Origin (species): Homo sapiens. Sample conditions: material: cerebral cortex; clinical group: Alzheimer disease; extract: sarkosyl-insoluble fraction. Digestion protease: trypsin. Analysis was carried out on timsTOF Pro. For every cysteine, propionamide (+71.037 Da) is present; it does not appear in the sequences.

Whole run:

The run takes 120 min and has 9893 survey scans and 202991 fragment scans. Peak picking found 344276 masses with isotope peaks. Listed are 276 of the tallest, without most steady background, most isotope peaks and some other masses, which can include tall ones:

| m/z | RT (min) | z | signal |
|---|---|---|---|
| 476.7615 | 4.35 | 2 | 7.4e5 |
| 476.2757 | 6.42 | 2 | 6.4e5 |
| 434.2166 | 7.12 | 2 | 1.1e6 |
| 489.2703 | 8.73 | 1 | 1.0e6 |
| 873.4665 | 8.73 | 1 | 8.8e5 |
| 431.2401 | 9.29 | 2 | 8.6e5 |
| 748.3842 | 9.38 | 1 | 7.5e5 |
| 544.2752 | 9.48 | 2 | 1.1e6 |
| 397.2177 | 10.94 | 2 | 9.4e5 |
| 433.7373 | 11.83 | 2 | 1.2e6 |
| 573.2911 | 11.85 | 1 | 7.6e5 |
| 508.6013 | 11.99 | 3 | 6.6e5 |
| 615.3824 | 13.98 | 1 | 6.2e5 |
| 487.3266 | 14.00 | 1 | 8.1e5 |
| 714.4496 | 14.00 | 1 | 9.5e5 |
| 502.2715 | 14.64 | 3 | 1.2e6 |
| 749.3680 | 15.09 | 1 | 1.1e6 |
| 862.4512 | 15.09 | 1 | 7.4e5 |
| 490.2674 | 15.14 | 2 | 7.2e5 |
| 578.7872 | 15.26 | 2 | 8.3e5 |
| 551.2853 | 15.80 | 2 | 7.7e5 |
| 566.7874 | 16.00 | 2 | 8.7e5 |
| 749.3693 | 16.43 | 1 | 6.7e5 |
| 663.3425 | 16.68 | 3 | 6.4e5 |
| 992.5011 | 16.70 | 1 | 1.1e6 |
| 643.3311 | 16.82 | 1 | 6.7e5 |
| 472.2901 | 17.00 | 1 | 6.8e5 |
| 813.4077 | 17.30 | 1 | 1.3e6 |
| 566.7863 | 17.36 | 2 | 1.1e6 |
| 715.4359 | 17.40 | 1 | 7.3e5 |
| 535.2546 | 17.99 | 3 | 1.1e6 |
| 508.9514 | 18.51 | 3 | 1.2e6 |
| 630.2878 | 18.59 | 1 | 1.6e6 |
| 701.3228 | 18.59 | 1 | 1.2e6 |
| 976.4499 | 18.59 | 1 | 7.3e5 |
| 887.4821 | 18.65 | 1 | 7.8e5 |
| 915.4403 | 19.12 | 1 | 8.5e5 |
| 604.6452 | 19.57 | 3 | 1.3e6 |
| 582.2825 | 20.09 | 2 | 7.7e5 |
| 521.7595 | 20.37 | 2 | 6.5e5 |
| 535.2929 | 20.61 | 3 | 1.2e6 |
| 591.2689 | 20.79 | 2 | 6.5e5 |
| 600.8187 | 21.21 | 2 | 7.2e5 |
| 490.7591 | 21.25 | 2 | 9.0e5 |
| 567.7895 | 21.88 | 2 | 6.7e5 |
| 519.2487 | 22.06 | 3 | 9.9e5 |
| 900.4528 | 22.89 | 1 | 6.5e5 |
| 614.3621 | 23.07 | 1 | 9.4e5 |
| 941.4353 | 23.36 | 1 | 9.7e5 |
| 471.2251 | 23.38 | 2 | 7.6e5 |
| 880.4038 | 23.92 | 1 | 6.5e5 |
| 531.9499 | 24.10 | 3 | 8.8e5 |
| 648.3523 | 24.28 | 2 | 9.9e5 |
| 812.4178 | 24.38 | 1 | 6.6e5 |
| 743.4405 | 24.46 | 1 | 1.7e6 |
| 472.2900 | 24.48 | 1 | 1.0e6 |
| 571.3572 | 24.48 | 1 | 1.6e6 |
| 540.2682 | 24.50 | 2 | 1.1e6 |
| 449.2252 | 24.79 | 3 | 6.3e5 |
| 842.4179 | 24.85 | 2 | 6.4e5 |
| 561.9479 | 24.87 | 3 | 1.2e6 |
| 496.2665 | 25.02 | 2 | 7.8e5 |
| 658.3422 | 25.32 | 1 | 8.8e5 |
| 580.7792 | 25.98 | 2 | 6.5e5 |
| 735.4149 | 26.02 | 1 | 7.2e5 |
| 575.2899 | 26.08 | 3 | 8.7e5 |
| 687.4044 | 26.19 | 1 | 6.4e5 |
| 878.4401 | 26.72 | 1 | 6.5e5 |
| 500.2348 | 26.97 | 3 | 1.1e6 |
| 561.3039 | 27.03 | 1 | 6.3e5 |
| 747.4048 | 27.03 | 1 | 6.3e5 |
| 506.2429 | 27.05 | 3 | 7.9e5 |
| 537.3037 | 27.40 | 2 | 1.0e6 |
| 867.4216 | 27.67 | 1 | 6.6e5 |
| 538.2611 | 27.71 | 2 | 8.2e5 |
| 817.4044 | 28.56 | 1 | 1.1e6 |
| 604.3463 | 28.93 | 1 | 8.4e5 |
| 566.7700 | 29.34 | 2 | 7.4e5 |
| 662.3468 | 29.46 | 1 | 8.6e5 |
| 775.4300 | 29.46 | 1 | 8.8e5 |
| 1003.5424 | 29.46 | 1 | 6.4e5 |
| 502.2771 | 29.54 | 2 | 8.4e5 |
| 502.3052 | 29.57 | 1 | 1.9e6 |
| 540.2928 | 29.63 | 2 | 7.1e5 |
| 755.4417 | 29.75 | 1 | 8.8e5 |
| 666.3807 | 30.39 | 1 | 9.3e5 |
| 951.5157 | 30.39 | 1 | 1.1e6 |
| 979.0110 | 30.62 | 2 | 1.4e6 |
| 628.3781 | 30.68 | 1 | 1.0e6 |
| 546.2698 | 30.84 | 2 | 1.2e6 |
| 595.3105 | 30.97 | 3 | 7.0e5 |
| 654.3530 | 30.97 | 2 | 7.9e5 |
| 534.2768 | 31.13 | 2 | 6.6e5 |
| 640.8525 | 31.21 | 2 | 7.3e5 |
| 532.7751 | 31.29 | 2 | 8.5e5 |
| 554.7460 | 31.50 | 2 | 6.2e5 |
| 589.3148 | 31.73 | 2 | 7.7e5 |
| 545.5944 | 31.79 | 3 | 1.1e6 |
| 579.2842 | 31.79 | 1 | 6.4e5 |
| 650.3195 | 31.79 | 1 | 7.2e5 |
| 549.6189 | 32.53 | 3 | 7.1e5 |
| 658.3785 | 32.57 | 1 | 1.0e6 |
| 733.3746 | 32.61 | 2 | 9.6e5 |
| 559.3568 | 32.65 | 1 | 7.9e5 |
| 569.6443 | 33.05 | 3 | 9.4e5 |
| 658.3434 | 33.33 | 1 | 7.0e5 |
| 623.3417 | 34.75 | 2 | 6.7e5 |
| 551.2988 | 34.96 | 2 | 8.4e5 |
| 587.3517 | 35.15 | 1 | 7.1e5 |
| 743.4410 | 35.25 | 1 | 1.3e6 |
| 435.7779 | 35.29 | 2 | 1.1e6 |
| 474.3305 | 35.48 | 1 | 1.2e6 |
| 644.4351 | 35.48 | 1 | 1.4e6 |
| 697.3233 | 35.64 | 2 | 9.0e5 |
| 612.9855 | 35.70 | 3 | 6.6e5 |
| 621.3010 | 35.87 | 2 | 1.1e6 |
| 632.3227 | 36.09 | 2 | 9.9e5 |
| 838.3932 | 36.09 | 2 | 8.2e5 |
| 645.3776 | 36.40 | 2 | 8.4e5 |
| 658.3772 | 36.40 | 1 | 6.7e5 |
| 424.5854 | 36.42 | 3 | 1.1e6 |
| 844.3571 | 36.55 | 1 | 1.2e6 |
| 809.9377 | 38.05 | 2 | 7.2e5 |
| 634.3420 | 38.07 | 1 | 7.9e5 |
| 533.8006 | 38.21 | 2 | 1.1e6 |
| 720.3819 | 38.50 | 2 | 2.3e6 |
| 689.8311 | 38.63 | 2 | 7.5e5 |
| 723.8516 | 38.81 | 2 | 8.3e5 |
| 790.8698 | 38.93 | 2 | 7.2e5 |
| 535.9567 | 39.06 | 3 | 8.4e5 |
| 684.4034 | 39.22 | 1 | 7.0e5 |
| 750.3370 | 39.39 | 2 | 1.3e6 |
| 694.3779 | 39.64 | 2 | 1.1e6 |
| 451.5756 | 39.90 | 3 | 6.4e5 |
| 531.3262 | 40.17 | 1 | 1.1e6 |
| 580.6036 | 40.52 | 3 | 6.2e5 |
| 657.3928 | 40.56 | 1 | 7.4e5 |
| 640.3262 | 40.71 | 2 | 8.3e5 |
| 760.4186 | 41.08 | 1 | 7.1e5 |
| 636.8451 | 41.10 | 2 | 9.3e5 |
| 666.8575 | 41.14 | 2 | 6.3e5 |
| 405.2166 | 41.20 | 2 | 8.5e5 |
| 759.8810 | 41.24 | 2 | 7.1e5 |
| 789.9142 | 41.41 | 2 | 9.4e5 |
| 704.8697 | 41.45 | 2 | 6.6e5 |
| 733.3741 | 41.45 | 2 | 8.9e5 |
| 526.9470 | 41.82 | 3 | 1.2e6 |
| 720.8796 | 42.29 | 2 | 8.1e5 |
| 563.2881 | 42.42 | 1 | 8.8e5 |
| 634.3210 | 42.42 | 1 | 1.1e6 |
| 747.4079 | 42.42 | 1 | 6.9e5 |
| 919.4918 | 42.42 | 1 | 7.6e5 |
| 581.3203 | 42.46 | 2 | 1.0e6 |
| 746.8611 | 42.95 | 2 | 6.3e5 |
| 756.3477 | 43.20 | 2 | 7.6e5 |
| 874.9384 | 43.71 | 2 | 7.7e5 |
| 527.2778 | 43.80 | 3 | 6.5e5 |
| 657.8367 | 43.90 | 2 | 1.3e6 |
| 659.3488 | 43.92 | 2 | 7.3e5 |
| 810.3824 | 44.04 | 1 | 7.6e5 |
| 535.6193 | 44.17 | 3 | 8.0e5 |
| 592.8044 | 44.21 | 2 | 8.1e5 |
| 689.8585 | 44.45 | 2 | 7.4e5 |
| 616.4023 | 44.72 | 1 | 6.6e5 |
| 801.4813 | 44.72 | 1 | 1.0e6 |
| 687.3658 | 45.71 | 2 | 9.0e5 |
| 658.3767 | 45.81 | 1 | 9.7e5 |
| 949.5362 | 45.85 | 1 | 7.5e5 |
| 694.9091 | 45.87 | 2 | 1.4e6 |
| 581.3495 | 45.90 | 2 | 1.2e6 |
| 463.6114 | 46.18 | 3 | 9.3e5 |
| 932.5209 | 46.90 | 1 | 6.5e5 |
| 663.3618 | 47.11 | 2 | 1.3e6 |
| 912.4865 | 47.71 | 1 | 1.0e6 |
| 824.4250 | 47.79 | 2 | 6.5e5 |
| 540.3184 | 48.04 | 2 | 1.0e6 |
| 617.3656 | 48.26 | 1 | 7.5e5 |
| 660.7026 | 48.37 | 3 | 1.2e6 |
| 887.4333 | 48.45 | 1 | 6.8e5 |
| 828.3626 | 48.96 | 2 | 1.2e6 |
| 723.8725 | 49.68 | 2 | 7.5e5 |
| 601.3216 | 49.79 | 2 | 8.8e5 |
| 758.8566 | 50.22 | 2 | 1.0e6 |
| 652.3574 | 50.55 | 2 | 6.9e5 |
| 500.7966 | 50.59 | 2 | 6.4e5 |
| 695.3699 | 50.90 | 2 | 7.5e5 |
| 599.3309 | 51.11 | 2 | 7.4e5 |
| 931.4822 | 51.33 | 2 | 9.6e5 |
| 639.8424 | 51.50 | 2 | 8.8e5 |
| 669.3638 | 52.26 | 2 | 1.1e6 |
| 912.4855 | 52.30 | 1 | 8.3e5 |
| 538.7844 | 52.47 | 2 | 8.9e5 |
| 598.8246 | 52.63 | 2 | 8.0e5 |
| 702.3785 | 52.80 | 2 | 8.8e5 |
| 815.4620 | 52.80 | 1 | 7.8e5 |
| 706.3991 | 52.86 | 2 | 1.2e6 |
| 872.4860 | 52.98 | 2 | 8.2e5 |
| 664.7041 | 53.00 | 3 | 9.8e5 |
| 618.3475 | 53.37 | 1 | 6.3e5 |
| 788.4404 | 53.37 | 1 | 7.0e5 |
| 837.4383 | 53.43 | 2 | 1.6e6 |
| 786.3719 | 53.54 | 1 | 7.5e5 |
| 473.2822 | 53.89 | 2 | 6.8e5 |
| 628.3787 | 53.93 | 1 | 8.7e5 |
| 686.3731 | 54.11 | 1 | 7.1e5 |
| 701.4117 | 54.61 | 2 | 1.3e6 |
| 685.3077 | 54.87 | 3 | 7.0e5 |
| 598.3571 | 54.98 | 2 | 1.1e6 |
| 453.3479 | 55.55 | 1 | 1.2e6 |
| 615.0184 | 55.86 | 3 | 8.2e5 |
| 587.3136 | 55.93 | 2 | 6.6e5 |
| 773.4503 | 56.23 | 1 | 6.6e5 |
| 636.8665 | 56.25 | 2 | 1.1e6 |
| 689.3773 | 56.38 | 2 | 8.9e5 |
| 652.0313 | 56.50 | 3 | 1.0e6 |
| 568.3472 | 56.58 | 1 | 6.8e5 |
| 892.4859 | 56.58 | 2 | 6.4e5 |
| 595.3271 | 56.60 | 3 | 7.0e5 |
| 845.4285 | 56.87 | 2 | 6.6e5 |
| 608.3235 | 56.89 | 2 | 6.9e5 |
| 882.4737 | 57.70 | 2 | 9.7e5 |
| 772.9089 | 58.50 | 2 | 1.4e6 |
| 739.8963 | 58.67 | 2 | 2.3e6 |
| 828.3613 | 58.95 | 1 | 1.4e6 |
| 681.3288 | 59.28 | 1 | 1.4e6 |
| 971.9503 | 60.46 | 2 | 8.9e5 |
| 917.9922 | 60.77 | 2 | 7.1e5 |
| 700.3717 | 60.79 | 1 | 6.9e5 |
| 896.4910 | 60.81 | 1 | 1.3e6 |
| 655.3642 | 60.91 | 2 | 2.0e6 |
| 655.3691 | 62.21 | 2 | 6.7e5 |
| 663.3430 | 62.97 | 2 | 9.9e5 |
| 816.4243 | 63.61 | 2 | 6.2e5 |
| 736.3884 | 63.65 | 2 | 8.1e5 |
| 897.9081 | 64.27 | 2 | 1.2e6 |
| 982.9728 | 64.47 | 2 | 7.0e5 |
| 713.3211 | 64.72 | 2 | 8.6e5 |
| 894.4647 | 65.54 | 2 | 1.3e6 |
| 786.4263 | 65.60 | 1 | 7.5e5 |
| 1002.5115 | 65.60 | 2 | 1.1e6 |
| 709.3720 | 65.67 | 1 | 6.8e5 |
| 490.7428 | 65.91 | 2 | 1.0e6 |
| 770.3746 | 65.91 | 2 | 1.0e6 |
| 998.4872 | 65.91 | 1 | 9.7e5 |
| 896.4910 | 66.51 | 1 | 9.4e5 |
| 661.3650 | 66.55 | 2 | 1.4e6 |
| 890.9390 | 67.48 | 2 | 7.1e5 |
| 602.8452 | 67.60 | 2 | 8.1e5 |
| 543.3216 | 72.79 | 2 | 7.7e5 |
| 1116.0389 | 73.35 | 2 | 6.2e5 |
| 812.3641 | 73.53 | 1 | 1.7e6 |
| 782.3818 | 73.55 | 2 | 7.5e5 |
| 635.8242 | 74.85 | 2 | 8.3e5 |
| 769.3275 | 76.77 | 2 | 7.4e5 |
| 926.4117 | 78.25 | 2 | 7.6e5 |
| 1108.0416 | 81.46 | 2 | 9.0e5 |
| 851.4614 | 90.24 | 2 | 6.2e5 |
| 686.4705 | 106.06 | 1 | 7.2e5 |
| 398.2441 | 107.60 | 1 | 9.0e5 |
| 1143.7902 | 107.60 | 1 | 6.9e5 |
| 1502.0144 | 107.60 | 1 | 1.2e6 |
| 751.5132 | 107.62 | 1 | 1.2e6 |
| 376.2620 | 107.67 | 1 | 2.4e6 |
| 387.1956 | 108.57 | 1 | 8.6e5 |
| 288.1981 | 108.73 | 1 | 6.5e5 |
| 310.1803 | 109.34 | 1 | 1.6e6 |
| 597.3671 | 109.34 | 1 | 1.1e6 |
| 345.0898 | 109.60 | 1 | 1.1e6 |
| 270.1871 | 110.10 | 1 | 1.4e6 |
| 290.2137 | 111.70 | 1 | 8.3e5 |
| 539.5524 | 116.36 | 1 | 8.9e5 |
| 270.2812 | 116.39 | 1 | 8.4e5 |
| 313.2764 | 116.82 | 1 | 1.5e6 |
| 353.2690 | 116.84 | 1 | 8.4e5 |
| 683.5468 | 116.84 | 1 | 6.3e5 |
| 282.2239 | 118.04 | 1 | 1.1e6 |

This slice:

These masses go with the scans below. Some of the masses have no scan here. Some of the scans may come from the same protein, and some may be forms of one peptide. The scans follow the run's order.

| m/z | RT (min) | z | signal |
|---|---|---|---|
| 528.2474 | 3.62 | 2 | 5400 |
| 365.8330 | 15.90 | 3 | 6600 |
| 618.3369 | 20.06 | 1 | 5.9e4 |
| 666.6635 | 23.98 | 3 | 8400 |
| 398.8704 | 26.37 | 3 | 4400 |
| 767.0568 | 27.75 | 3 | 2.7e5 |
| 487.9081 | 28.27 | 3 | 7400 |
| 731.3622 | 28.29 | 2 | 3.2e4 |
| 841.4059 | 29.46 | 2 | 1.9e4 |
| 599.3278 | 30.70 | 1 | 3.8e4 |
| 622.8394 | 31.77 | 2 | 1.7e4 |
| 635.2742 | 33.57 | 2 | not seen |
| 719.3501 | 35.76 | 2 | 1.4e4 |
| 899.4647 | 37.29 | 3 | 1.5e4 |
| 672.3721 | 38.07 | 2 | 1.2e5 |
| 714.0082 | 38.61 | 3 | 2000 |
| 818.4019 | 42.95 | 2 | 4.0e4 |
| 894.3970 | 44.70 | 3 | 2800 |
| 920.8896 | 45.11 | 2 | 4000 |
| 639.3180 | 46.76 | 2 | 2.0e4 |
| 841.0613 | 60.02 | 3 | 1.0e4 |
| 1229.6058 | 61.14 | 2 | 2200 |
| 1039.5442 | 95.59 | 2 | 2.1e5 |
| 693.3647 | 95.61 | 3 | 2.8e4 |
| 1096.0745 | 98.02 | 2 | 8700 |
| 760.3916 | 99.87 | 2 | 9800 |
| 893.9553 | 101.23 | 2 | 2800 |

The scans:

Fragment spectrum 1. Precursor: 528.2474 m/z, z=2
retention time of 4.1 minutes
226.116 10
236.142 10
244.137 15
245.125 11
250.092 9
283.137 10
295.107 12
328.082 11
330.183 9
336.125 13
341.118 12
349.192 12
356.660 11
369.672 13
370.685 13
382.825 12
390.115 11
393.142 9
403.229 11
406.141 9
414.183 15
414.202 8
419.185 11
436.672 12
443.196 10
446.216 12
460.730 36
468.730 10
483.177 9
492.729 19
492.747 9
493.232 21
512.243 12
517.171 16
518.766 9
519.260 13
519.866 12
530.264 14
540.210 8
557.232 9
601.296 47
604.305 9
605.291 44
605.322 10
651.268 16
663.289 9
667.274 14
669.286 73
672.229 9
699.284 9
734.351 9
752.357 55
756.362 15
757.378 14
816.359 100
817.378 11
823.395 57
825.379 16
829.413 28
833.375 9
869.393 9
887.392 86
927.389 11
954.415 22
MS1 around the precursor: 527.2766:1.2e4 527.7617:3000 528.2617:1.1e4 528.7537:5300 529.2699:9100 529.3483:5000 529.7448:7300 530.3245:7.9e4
Labelled peaks:
330.183 → y3-H2O
460.730 → y9-CH4SO++
492.729 → y9++
493.232 → y9++ isotope
605.291 → y6-CH4SO
651.268 → y6-H2O
669.286 → y6
752.357 → y7-CH4SO
816.359 → y7
823.395 → y8-CH4SO
869.393 → y8-H2O
887.392 → y8
Proposed peptides:
- APAFSSM[Oxidation]SNK	0.80
From: Thioredoxin-like protein 1 (TXNL1, O43396), if the peptide is right

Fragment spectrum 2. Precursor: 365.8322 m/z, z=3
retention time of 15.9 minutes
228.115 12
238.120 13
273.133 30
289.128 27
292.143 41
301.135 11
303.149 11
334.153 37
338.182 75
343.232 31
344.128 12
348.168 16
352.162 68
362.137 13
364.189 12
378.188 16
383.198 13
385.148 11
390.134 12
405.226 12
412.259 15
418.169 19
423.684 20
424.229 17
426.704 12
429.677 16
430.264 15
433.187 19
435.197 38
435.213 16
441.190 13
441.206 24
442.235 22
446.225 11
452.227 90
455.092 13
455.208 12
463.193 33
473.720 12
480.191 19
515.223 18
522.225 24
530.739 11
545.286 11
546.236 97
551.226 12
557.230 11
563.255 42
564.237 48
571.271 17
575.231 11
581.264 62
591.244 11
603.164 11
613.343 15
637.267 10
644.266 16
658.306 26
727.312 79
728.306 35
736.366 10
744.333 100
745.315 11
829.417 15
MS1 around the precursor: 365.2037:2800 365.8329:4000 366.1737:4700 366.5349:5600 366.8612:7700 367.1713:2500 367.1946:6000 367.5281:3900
Labelled peaks:
334.153 → b3-H2O
338.182 → y2
352.162 → b3
435.197 → y3-NH3
441.206 → y6++
452.227 → y3
515.223 → b4
563.255 → y4-H2O
564.237 → y4-NH3
581.264 → y4
644.266 → b5
727.312 → y5-NH3
744.333 → y5
Proposed peptides:
- DVHYENYR	0.99
From: Septin-5 (SEPTIN5, Q99719)

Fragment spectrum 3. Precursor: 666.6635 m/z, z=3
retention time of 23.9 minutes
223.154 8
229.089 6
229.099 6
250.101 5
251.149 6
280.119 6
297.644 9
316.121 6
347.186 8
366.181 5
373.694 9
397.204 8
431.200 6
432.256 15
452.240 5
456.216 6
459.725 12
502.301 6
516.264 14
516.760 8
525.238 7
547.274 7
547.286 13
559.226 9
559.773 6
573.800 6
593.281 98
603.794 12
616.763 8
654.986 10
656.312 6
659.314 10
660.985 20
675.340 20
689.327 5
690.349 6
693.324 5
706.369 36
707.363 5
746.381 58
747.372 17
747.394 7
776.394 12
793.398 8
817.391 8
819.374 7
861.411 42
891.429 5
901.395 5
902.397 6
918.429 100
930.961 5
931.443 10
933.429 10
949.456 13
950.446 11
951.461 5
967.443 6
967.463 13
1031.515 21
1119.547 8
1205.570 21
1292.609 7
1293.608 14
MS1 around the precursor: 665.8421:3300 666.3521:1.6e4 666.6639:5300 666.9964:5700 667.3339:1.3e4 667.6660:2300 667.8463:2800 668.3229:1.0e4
Labelled peaks:
223.154 → a2
251.149 → b2
347.186 → b3-H2O
373.694 → y6++
397.204 → b7++
431.200 → y7++
432.256 → y3
459.725 → y8++
516.264 → y9++
547.286 → y4
559.773 → y10++
593.281 → b5
660.985 → p-NH3+++
675.340 → y5
689.327 → b6-NH3
706.369 → b6
746.381 → y6
793.398 → b7
817.391 → y15++
861.411 → y7
901.395 → y8-NH3
918.429 → y8
930.961 → y17++
949.456 → b9-H2O
950.446 → b9-NH3
967.463 → b9
1031.515 → y9
1119.547 → b11-H2O
1205.570 → y11
1292.609 → y12
Proposed peptides:
- HINNNLSSSLGDAQDEKR	0.99
From: Protein FAM171B (FAM171B, Q6P995)

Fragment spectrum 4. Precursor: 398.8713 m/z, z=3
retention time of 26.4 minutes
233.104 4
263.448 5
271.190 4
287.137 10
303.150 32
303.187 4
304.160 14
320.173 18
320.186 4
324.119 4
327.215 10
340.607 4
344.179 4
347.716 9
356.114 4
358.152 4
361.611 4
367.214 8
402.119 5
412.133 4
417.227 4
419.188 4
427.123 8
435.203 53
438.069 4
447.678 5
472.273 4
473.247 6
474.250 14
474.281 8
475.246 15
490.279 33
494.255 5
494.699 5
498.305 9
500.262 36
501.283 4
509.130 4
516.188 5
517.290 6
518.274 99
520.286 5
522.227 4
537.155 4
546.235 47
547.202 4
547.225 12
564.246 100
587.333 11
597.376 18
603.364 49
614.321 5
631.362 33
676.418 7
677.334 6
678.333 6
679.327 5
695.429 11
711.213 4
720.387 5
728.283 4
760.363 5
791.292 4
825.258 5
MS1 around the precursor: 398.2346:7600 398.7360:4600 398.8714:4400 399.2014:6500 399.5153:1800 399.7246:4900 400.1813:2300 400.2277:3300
Labelled peaks:
287.137 → y2-NH3
303.150 → b2-NH3
304.160 → y2
320.173 → b2
417.227 → b3
435.203 → y3
490.279 → a4
500.262 → b4-H2O
518.274 → b4
546.235 → y4-H2O
547.225 → y4-NH3
564.246 → y4
603.364 → a5
631.362 → b5
677.334 → y5
760.363 → y6-H2O
Proposed peptides:
- YRPTIEMER	0.99
From: Opalin (OPALIN, Q96PE5)

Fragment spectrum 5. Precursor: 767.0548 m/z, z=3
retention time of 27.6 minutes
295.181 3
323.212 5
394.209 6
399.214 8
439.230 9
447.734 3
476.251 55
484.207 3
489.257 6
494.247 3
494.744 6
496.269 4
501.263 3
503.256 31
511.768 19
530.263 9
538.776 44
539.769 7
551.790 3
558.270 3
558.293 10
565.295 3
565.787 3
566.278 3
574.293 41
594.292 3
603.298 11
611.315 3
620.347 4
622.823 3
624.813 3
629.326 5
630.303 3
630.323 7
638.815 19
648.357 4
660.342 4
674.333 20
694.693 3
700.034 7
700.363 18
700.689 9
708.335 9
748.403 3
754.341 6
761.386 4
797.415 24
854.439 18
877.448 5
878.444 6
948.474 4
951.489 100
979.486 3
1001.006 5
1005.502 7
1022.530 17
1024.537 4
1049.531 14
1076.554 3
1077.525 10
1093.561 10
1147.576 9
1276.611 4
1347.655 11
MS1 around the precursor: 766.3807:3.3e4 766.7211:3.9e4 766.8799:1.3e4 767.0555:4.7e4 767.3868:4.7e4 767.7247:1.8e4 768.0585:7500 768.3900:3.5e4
Labelled peaks: -
Proposed peptides: no peptide assigned
Several fragments fit a peptide of similar m/z: AEPPKAPEQEQAAPGPAAGGEAPK (3+, m/z 766.72): y5 501.263, y7 629.326, y8 700.363, y9 797.415, y10 854.439, b9 948.474, y11 951.489, y12 1022.530, b10 1077.525, y13 1093.561, b12 1276.611, b13 1347.655

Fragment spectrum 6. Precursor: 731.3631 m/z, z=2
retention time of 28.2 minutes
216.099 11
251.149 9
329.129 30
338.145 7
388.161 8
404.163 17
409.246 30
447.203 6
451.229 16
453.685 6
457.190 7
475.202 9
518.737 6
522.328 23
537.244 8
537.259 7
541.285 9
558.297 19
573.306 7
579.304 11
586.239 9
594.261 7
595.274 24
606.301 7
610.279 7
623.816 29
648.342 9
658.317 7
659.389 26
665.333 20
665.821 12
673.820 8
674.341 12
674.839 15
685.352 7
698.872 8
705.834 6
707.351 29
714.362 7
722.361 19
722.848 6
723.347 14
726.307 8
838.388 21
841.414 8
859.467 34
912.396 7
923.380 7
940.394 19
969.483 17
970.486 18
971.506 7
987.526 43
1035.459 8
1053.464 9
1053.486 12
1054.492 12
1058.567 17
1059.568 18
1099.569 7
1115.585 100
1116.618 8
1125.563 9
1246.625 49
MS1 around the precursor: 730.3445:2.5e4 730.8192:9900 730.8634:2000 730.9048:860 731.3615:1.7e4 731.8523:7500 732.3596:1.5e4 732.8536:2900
Labelled peaks:
216.099 → b2
251.149 → int(HI)
329.129 → b3-H2O
338.145 → int(EAH)
404.163 → b4
409.246 → y3
447.203 → a5
451.229 → int(EAHI)
457.190 → b5-H2O
475.202 → b5
518.737 → b10-NH3++
522.328 → y4
558.297 → y10++
586.239 → b6-NH3
623.816 → y11++
658.317 → b12++
659.389 → y5
665.333 → y12-H2O++
665.821 → y12-NH3++
674.341 → y12++
674.839 → y12++ isotope
722.361 → p-H2O++
722.848 → p-NH3++
859.467 → y7
912.396 → a9
923.380 → b9-NH3
940.394 → b9
987.526 → y8
1035.459 → b10-H2O
1053.486 → b10
1054.492 → b10 isotope
1058.567 → y9
1059.568 → y9 isotope
1115.585 → y10
1246.625 → y11
Proposed peptides:
- NTMGAQEAHIYVK	0.99
From: Opalin (OPALIN, Q96PE5)

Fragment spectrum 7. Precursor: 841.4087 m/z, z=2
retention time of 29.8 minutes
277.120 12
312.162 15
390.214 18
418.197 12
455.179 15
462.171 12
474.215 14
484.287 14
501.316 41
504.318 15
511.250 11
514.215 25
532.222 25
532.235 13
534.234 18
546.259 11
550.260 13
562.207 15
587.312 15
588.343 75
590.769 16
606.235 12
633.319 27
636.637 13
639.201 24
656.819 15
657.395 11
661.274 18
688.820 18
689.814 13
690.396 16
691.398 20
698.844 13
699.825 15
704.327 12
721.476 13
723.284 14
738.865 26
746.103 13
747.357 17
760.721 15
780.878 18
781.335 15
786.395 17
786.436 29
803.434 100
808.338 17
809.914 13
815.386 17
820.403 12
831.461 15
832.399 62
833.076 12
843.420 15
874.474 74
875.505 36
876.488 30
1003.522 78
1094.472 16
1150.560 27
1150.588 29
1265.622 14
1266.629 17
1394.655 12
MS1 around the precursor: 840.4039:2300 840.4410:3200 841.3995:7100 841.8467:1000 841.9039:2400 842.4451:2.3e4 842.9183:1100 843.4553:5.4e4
Labelled peaks:
277.120 → int(FE)
484.287 → y4-NH3
501.316 → y4
514.215 → b5-H2O
532.222 → b5
588.343 → y5
633.319 → y11++
661.274 → b6-H2O
688.820 → y12-H2O++
738.865 → y13-NH3++
747.357 → y13++
786.395 → y7-NH3
803.434 → y7
808.338 → b7
832.399 → p-H2O++
874.474 → y8
1003.522 → y9
1094.472 → b10
1150.588 → y10
1265.622 → y11
1266.629 → y11 isotope
1394.655 → y12
Proposed peptides:
- STVEDFEANTSPTKR	0.99
From: Protein FAM171B (FAM171B, Q6P995)

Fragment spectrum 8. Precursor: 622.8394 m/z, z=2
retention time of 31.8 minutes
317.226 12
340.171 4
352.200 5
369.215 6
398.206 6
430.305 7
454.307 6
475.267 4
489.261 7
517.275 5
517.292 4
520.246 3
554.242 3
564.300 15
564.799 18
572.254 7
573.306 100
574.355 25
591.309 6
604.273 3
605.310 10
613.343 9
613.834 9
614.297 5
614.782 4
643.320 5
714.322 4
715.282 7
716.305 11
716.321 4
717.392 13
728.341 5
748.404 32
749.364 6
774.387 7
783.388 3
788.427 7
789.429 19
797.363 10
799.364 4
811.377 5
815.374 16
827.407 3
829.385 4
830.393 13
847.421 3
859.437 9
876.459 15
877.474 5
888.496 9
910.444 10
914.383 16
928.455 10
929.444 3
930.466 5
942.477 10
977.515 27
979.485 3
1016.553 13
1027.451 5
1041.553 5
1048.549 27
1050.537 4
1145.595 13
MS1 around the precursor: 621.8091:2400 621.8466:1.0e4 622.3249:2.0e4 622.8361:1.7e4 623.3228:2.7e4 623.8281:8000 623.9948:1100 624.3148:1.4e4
Labelled peaks:
369.215 → b4
398.206 → int(PATQ)
430.305 → y4
489.261 → y9++
564.300 → y11-H2O++
564.799 → y11-NH3++
572.254 → int(PATQC)
573.306 → y11++
574.355 → y6
613.834 → p-H2O++
728.341 → b7
748.404 → y7
797.363 → b8-H2O
815.374 → b8
859.437 → y8-NH3
876.459 → y8
910.444 → b9-H2O
928.455 → b9
977.515 → y9
1041.553 → b10
1048.549 → y10
1145.595 → y11
Proposed peptides:
- VPATQCGSLIGK	0.99
From: Poly(rC)-binding protein 1 (PCBP1, Q15365)

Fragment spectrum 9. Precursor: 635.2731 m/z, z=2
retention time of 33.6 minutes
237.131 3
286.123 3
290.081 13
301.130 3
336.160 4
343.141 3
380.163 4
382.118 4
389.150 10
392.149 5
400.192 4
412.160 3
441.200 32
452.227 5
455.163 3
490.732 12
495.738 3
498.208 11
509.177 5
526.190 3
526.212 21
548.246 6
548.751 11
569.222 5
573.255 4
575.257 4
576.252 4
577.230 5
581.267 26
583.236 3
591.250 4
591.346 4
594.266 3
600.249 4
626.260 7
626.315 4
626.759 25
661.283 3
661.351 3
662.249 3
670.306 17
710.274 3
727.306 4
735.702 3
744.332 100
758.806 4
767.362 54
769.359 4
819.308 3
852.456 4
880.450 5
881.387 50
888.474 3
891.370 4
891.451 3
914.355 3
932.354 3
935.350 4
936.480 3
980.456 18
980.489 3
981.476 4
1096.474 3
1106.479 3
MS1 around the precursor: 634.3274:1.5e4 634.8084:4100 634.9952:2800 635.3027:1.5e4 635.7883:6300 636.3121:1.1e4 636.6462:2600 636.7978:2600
Relative to scan 2, this peptide measures about 174.06 Da heavier. The peaks in common include scan 2's y3, y4, y5 and y6++. Shifted by that mass: scan 2's b3 to 526.212 (b4 here).
Labelled peaks:
290.081 → b2
301.130 → int(HY)
389.150 → b3
441.200 → y6++
452.227 → y3
490.732 → y7++
526.212 → b4
548.246 → y8++
581.267 → y4
626.260 → p-H2O++
626.759 → p-NH3++
727.306 → y5-NH3
744.332 → y5
881.387 → y6
914.355 → b7-H2O
932.354 → b7
980.456 → y7
Proposed peptides:
- CDVHYENYR	0.99
From: Septin-5 (SEPTIN5, Q99719)

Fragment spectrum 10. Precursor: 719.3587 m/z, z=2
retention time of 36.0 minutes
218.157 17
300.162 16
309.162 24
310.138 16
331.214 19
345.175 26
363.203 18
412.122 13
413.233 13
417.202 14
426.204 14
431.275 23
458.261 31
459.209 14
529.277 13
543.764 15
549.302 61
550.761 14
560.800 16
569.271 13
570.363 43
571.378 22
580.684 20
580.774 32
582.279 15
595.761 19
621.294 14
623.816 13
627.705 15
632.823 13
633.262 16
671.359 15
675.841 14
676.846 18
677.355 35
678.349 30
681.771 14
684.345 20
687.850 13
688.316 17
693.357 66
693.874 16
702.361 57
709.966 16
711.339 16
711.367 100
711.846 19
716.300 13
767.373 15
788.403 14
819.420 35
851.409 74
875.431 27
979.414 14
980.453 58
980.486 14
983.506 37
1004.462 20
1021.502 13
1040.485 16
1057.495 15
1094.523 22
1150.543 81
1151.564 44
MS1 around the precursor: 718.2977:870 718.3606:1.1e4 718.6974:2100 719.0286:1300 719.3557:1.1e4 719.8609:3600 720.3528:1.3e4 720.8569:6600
Labelled peaks:
345.175 → b4
363.203 → y3
417.202 → y7-H2O++
426.204 → y7++
458.261 → b5
549.302 → y5
623.816 → y11-NH3++
675.841 → y12++
677.355 → y6
851.409 → y7
980.453 → y8
1057.495 → b10-H2O
1150.543 → y10
Proposed peptides:
- SSIGLECQSVTSR	0.99
From: Resistin (RETN, Q9HD89)

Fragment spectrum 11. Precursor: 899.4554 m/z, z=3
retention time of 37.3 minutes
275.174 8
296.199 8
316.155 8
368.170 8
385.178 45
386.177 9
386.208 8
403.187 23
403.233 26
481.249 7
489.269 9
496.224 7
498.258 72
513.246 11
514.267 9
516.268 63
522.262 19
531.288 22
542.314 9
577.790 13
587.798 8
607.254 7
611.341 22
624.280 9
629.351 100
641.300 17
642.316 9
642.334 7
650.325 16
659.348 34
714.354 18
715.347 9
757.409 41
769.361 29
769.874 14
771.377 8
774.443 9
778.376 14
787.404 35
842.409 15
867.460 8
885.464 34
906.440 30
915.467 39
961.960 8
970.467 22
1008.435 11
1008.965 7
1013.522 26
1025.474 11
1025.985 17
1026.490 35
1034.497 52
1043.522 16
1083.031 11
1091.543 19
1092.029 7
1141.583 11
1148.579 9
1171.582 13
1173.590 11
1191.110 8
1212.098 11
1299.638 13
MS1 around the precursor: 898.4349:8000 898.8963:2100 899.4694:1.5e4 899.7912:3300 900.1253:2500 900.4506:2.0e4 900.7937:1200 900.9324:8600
Labelled peaks:
275.174 → y2
316.155 → b3
385.178 → b4-H2O
386.208 → y3-NH3
403.187 → b4
403.233 → y3
498.258 → b5-H2O
514.267 → y4-NH3
516.268 → b5
522.262 → y8++
531.288 → y4
577.790 → y9-NH3++
611.341 → b6-H2O
629.351 → b6
642.316 → y5-NH3
650.325 → y10++
659.348 → y5
714.354 → y11++
757.409 → b7
769.874 → y12-NH3++
778.376 → y12++
787.404 → y6
842.409 → y13++
867.460 → b8-H2O
885.464 → b8
906.440 → y14++
915.467 → y7
961.960 → y15-NH3++
970.467 → y15++
1013.522 → b9
1025.985 → y16-NH3++
1026.490 → y8-NH3
1034.497 → y16++
1043.522 → y8
1141.583 → b10
1171.582 → y9
1191.110 → y19++
1299.638 → y10
Proposed peptides:
- SDLSLIQQQQQQQQQQQQQQKQ	0.99
From: Protein FAM171B (FAM171B, Q6P995)

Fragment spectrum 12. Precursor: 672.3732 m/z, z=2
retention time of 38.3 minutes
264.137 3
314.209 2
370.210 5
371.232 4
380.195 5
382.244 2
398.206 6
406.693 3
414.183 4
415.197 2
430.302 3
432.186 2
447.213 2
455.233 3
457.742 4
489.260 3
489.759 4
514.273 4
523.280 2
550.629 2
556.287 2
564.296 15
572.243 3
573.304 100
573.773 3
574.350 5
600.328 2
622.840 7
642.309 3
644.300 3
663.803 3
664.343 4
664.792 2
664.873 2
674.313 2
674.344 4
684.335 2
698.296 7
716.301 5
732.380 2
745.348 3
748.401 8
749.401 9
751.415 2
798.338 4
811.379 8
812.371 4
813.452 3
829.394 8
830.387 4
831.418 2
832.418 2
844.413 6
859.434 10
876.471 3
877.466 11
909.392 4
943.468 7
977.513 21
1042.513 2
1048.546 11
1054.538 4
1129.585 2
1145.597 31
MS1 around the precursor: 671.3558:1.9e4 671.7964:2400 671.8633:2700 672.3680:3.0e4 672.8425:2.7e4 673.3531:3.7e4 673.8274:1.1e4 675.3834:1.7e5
Against scan 8, this peptide measures about 99.07 Da heavier. The peaks in common include that scan's y6, y7, y8, y9, y9++, y10, y11 and y11++.
Labelled peaks:
314.209 → int(SLI)
371.232 → int(GSLI)
398.206 → int(PATQ)
430.302 → y4
489.260 → y9++
564.296 → y11-H2O++
573.304 → y11++
574.350 → y6
622.840 → y12++
748.401 → y7
859.434 → y8-NH3
876.471 → y8
977.513 → y9
1048.546 → y10
1145.597 → y11
Proposed peptides:
- VVPATQCGSLIGK	0.99
From: Poly(rC)-binding protein 1 (PCBP1, Q15365)

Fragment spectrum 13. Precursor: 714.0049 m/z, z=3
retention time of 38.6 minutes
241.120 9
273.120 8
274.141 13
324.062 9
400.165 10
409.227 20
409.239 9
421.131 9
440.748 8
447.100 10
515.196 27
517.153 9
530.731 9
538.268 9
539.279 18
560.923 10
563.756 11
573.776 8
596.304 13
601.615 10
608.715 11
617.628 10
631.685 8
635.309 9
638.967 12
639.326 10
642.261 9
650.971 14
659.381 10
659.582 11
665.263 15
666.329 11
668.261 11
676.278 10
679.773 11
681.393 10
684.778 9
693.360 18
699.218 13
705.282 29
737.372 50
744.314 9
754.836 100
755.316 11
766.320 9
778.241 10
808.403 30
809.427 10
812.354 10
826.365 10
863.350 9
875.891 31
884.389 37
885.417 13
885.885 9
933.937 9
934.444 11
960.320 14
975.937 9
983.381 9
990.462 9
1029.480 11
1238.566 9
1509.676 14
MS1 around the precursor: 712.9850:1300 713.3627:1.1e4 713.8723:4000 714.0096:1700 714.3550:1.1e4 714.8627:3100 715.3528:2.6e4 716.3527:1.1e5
Labelled peaks:
274.141 → b3
400.165 → int(PCQ)
409.227 → y3
538.268 → y4
666.329 → y5
737.372 → y6
754.836 → y12++
808.403 → y7
875.891 → y15-NH3++
884.389 → y15++
885.417 → b9-H2O
933.937 → y16++
934.444 → y16++ isotope
975.937 → y17-NH3++
Proposed peptides:
- ATTVTGTPCQDWAAQEPHR	0.90
From: Plasminogen (PLG, P00747)

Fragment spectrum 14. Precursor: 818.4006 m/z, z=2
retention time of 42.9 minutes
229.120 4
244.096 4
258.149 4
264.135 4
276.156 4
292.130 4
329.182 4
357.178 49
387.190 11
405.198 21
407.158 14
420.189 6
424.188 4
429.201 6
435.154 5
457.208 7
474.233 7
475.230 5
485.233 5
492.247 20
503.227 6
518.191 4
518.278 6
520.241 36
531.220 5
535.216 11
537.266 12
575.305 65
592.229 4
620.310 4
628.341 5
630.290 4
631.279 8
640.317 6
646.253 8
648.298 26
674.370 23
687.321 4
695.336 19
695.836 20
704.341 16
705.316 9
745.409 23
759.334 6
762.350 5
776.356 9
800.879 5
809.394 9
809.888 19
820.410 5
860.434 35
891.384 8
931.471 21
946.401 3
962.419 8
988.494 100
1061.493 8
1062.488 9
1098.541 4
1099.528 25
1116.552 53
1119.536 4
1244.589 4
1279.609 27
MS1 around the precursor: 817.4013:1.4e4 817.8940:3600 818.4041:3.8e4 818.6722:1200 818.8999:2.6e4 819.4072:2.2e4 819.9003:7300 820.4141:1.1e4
Labelled peaks:
229.120 → b2
258.149 → y2-H2O
264.135 → int(QY-CO)
276.156 → y2
292.130 → int(QY)
329.182 → a3
357.178 → b3
387.190 → y3-H2O
405.198 → y3
407.158 → int(DQY)
420.189 → int(QYQ)
429.201 → int(GLEE)
492.247 → a4
518.278 → y4
520.241 → b4
535.216 → int(DQYQ)
575.305 → y5
630.290 → b5-H2O
631.279 → b5-NH3
640.317 → y12++
648.298 → b5
674.370 → y6
695.336 → y13-H2O++
695.836 → y13-NH3++
704.341 → y13++
705.316 → b6
745.409 → y7
759.334 → b7-NH3
776.356 → b7
809.394 → p-H2O++
809.888 → p-NH3++
860.434 → y8
891.384 → b8
931.471 → y9
962.419 → b9
988.494 → y10
1061.493 → b10
1062.488 → b10 isotope
1098.541 → y11-H2O
1099.528 → y11-NH3
1116.552 → y11
1279.609 → y12
Proposed peptides:
- IDQYQGADAVGLEEK	0.99
From: Thioredoxin-like protein 1 (TXNL1, O43396)

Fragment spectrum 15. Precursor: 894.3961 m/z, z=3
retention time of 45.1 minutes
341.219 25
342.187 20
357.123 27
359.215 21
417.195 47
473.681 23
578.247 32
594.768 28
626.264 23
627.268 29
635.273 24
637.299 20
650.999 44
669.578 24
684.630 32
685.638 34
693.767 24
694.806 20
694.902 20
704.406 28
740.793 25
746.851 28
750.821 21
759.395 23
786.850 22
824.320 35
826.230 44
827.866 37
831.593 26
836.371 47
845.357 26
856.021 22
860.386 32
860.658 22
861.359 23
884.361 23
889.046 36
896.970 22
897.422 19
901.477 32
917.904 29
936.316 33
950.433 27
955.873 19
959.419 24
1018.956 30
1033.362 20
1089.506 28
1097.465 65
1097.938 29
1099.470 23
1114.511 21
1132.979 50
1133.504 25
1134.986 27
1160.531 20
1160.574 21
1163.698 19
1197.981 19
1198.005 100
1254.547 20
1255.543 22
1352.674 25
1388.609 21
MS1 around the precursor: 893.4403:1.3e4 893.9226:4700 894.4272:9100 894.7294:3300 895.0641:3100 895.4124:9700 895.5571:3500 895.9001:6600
Labelled peaks:
417.195 → b4
626.264 → b11++
635.273 → b6
836.371 → y21+++
950.433 → y16-H2O++
959.419 → y16++
1097.465 → y18++
1132.979 → y19++
Proposed peptides:
- SSIEAM[Oxidation]EESDRPCEISEIDDNPK	0.60
From: Opalin (OPALIN, Q96PE5), if the peptide is right

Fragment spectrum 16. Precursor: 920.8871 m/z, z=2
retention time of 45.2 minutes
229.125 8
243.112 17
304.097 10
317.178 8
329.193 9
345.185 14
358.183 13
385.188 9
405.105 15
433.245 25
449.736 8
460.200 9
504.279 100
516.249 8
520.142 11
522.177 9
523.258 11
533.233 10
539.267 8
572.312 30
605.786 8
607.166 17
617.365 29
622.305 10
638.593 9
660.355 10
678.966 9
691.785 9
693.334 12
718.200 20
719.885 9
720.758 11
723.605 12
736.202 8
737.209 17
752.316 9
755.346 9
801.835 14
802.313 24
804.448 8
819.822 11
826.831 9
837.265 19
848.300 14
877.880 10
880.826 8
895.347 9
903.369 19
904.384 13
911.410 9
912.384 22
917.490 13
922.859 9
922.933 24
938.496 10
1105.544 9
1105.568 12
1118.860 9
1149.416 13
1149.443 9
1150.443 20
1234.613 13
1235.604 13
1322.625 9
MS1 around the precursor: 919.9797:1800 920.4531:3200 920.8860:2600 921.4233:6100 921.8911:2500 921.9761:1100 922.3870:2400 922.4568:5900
Labelled peaks:
405.105 → b3
433.245 → y4
504.279 → y5
520.142 → b4
607.166 → b5
617.365 → y6
718.200 → b6-H2O
736.202 → b6
837.265 → b7
912.384 → p-NH3++
917.490 → y8
1105.568 → y10
1234.613 → y11
Proposed peptides:
- CDDDSETSNWIAANTK	0.99
From: E3 ubiquitin-protein ligase ARIH1 (ARIH1, Q9Y4X5)

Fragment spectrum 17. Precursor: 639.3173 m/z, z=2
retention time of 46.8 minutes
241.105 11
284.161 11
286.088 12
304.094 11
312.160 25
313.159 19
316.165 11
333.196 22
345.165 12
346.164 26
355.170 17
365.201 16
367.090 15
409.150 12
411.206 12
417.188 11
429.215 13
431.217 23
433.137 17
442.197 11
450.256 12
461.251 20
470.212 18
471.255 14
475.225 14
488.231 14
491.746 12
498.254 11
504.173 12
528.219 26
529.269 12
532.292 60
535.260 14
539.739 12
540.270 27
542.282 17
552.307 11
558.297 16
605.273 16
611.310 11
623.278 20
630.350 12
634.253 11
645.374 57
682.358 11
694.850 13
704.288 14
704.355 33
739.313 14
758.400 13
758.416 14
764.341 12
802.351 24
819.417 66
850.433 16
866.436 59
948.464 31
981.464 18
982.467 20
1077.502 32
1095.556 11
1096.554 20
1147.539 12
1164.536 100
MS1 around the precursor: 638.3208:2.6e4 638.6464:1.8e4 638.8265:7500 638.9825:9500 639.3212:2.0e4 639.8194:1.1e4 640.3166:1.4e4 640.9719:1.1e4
Labelled peaks:
312.160 → b3-H2O
316.165 → y2-NH3
333.196 → y2
433.137 → int(EEC)
461.251 → y3
532.292 → y4
645.374 → y5
819.417 → y6
948.464 → y7
1077.502 → y8
1164.536 → y9
Proposed peptides:
- ISEECIAQWK	0.99
From: Tyrosine--tRNA ligase, cytoplasmic (YARS1, P54577)
Looks chimeric with: VCAYPDVIDPSAHETPK (3+, m/z 638.31): b5 605.273, y6 682.358, y8 866.436, y9 981.464

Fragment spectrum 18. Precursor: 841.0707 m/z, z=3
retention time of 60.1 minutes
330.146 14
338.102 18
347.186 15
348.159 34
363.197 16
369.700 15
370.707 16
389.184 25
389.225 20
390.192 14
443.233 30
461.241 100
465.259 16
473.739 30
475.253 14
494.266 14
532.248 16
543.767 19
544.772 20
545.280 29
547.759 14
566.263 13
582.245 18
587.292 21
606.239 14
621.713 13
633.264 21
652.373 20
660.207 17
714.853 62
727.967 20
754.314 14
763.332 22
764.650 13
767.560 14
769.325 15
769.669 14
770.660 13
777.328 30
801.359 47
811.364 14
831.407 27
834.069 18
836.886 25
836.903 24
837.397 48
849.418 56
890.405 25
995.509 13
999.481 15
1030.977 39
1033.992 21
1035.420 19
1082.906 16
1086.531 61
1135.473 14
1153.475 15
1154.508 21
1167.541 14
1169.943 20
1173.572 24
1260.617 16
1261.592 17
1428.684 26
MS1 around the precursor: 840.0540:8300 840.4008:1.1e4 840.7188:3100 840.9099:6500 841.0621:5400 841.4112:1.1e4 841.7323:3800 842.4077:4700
Labelled peaks:
330.146 → b3-H2O
348.159 → b3
389.184 → int(PYQ)
443.233 → b4-H2O
461.241 → b4
475.253 → int(TIPY)
532.248 → y5
543.767 → y10++
587.292 → y11++
633.264 → int(PYQPM[Oxidation])
714.853 → y14++
777.328 → y7
831.407 → b7-H2O
836.886 → y16++
849.418 → b7
890.405 → y8
1030.977 → y19++
1086.531 → y10
1173.572 → y11
1260.617 → y12
1261.592 → b11
1428.684 → y14
Proposed peptides:
- VM[Oxidation]TIPYQPM[Oxidation]PASSPVICAGGQDR	0.90
From: Poly(rC)-binding protein 1 (PCBP1, Q15365)

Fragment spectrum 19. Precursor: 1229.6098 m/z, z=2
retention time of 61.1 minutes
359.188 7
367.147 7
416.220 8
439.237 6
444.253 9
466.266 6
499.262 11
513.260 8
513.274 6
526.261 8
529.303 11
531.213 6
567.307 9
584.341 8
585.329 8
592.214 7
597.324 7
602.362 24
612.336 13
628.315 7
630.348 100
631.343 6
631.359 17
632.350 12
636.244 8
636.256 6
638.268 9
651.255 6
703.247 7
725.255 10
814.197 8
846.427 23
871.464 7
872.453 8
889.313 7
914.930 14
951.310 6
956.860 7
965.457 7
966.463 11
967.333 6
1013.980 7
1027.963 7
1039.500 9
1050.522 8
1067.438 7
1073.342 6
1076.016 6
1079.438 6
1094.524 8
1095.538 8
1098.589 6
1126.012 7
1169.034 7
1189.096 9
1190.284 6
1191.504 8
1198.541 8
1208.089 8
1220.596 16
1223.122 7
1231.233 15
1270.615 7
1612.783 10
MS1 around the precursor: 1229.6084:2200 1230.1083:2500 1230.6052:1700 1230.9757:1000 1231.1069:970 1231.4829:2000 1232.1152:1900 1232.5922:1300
Labelled peaks:
359.188 → b4
416.220 → b5
529.303 → b6
612.336 → b7-H2O
630.348 → b7
846.427 → y8
871.464 → b10
914.930 → y19++
965.457 → y20++
1050.522 → y22++
1098.589 → b13
1220.596 → p-H2O++
1612.783 → b18
Proposed peptides:
- TAVSGLTPGSGGLGNVDEEPTSVTGR	0.90
From: Bridge-like lipid transfer protein family member 1 (BLTP1, Q2LD37)

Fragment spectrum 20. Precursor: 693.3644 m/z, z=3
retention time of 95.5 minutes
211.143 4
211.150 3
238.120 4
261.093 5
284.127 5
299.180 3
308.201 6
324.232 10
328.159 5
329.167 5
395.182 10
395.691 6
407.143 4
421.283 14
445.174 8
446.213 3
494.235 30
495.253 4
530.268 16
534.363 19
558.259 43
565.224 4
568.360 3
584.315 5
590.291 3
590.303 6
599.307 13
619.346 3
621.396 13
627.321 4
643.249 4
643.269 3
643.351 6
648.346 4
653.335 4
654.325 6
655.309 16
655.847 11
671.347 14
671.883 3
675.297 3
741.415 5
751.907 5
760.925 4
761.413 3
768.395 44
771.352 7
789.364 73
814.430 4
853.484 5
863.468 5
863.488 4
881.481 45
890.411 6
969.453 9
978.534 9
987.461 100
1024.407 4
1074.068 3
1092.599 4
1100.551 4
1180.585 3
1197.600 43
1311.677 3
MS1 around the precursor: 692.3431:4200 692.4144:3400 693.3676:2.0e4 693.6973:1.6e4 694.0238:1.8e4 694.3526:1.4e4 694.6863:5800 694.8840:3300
Labelled peaks:
211.143 → int(PI)
261.093 → b2
284.127 → int(PDA)
395.182 → y7++
421.283 → int(PIPI)
445.174 → b4
494.235 → y9++
530.268 → a5
534.363 → int(PIPIL)
558.259 → b5
590.303 → y11-H2O++
599.307 → y11++
627.321 → a6
655.309 → b6
655.847 → y12++
751.907 → y14-H2O++
768.395 → b7
771.352 → y7-H2O
789.364 → y7
853.484 → a8
863.468 → b8-H2O
881.481 → b8
890.411 → y8
969.453 → y9-H2O
978.534 → b9
987.461 → y9
1100.551 → y10
1180.585 → y11-NH3
1197.600 → y11
Proposed peptides:
- MESPIPILPLPTPDAETEK	0.99
From: Septin-5 (SEPTIN5, Q99719)

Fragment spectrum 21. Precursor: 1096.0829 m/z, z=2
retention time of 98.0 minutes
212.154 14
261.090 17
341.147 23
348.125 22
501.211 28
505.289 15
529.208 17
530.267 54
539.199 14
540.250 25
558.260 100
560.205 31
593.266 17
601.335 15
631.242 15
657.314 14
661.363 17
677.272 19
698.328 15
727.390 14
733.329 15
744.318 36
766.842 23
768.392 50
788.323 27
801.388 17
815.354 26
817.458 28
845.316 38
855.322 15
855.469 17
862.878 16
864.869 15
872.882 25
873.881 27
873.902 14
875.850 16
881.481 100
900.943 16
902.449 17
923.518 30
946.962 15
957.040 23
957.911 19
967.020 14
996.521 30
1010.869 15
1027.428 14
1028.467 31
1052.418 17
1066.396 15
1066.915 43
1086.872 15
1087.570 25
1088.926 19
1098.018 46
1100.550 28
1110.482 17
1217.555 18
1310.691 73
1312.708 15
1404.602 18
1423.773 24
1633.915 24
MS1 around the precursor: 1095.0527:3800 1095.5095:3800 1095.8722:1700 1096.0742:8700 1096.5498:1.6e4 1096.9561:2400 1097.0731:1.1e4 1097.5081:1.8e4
Compared with scan 20, the neutral mass is about 113.08 Da heavier. Recurring here: scan 20's b2, b5, b7 and b8. Shifted by that mass: scan 20's y7 to 902.449 (y8 here), y9 to 1100.550 (y10 here), y11 to 1310.691 (y12 here).
Labelled peaks:
261.090 → b2
348.125 → b3
530.267 → a5
540.250 → b5-H2O
558.260 → b5
768.392 → b7
817.458 → y15++
881.481 → b8
902.449 → y8
957.040 → y18-H2O++
1087.570 → p-NH3++
1100.550 → y10
1310.691 → y12
1423.773 → y13
1633.915 → y15
Proposed peptides:
- MESPIPILPLPTPDAETEKL	0.90
From: Septin-5 (SEPTIN5, Q99719)

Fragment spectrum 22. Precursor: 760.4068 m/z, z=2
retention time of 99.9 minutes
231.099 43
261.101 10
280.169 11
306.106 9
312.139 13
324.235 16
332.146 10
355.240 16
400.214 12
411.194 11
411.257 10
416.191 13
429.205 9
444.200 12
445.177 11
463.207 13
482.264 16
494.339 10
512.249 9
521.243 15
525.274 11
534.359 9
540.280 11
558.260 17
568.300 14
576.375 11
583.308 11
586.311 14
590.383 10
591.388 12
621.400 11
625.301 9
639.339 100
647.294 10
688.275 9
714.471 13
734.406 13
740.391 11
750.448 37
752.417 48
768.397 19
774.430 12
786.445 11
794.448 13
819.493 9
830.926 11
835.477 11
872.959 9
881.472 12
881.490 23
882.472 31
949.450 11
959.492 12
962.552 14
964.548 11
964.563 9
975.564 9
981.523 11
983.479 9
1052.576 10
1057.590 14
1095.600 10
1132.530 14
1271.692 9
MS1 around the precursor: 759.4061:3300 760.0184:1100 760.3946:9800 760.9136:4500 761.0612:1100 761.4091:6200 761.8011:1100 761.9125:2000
Against scan 20, this peptide measures about 558.27 Da lighter. Recurring here: scan 20's b4, b5, b7 and b8. Moved by the same mass: that scan's y7 to 231.099 (y2 here), y8 to 332.146 (y3 here), y11 to 639.339 (y6 here).
Labelled peaks:
231.099 → y2
332.146 → y3
411.194 → y4-H2O
429.205 → y4
445.177 → b4
558.260 → b5
639.339 → y6
734.406 → y7-H2O
752.417 → y7
768.397 → b7
881.472 → b8
962.552 → y9
1271.692 → b12-H2O
Proposed peptides:
- MESPIPILPLPTPD	0.99
From: Septin-5 (SEPTIN5, Q99719)

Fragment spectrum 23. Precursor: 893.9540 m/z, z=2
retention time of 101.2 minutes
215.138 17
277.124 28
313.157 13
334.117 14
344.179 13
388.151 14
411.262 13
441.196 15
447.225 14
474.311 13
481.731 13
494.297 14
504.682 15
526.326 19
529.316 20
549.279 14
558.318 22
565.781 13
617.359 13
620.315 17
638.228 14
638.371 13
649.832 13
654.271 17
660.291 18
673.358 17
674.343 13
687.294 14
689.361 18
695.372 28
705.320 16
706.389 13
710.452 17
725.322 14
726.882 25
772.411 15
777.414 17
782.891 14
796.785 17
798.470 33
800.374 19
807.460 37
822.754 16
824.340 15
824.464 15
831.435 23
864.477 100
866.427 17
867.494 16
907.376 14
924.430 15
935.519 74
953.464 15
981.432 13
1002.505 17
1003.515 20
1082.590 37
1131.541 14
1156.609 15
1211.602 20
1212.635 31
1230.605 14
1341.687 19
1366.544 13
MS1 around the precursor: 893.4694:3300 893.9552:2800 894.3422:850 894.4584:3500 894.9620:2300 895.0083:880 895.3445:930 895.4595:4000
Labelled peaks:
447.225 → b4
494.297 → y4
687.294 → b6-H2O
807.460 → y7
864.477 → y8
935.519 → y9
1082.590 → y10
Proposed peptides:
- VAEFEEFAGLAESIFK	0.80
From: Exocyst complex component 1 (EXOC1, Q9NV70), if the peptide is right

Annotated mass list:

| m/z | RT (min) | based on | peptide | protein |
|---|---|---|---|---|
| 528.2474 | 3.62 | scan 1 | APAFSSM[Oxidation]SNK (uncertain) | TXNL1, if the peptide is right |
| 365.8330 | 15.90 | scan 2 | DVHYENYR | SEPTIN5 |
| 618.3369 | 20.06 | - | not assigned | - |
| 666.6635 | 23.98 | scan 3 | HINNNLSSSLGDAQDEKR | FAM171B |
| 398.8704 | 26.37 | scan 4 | YRPTIEMER | OPALIN |
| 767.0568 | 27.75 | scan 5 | not assigned | - |
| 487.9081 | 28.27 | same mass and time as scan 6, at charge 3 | NTMGAQEAHIYVK | OPALIN |
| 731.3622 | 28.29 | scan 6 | NTMGAQEAHIYVK | OPALIN |
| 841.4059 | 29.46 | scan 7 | STVEDFEANTSPTKR | FAM171B |
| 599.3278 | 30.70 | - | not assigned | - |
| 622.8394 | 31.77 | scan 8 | VPATQCGSLIGK | PCBP1 |
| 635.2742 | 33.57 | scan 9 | CDVHYENYR | SEPTIN5 |
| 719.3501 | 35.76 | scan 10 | SSIGLECQSVTSR | RETN |
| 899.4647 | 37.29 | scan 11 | SDLSLIQQQQQQQQQQQQQQKQ | FAM171B |
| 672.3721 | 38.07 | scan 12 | VVPATQCGSLIGK | PCBP1 |
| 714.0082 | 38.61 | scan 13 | ATTVTGTPCQDWAAQEPHR | PLG |
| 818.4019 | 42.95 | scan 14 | IDQYQGADAVGLEEK | TXNL1 |
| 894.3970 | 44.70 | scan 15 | SSIEAM[Oxidation]EESDRPCEISEIDDNPK (uncertain) | OPALIN, if the peptide is right |
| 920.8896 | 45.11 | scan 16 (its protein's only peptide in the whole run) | CDDDSETSNWIAANTK | ARIH1 (rests on one peptide) |
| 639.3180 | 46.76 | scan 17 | ISEECIAQWK | YARS1 |
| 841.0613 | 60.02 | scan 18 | VM[Oxidation]TIPYQPM[Oxidation]PASSPVICAGGQDR | PCBP1 |
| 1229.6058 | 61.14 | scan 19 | TAVSGLTPGSGGLGNVDEEPTSVTGR | BLTP1 |
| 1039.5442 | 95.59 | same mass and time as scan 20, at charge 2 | MESPIPILPLPTPDAETEK | SEPTIN5 |
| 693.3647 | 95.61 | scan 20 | MESPIPILPLPTPDAETEK | SEPTIN5 |
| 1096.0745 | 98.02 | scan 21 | MESPIPILPLPTPDAETEKL | SEPTIN5 |
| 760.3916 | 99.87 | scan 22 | MESPIPILPLPTPD | SEPTIN5 |
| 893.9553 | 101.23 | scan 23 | VAEFEEFAGLAESIFK (uncertain) | EXOC1, if the peptide is right |

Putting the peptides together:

- Scans 2, 9, 20, 21 and 22: 5 peptides of Septin-5 (SEPTIN5, Q99719). These scans cover residues 300-308 and 325-344 of its 369 residues.
- Scans 3, 7 and 11: 3 peptides of Protein FAM171B (FAM171B, Q6P995). These scans cover residues 37-58, 496-513 and 784-798 of its 826 residues.
- Scans 4 and 6: 2 peptides of Opalin (OPALIN, Q96PE5). These scans cover residues 94-106 and 119-127 of its 141 residues. Scan 15 may belong here too.
- Scans 8, 12 and 18: 3 peptides of Poly(rC)-binding protein 1 (PCBP1, Q15365). These scans cover residues 103-115 and 178-200 of its 356 residues.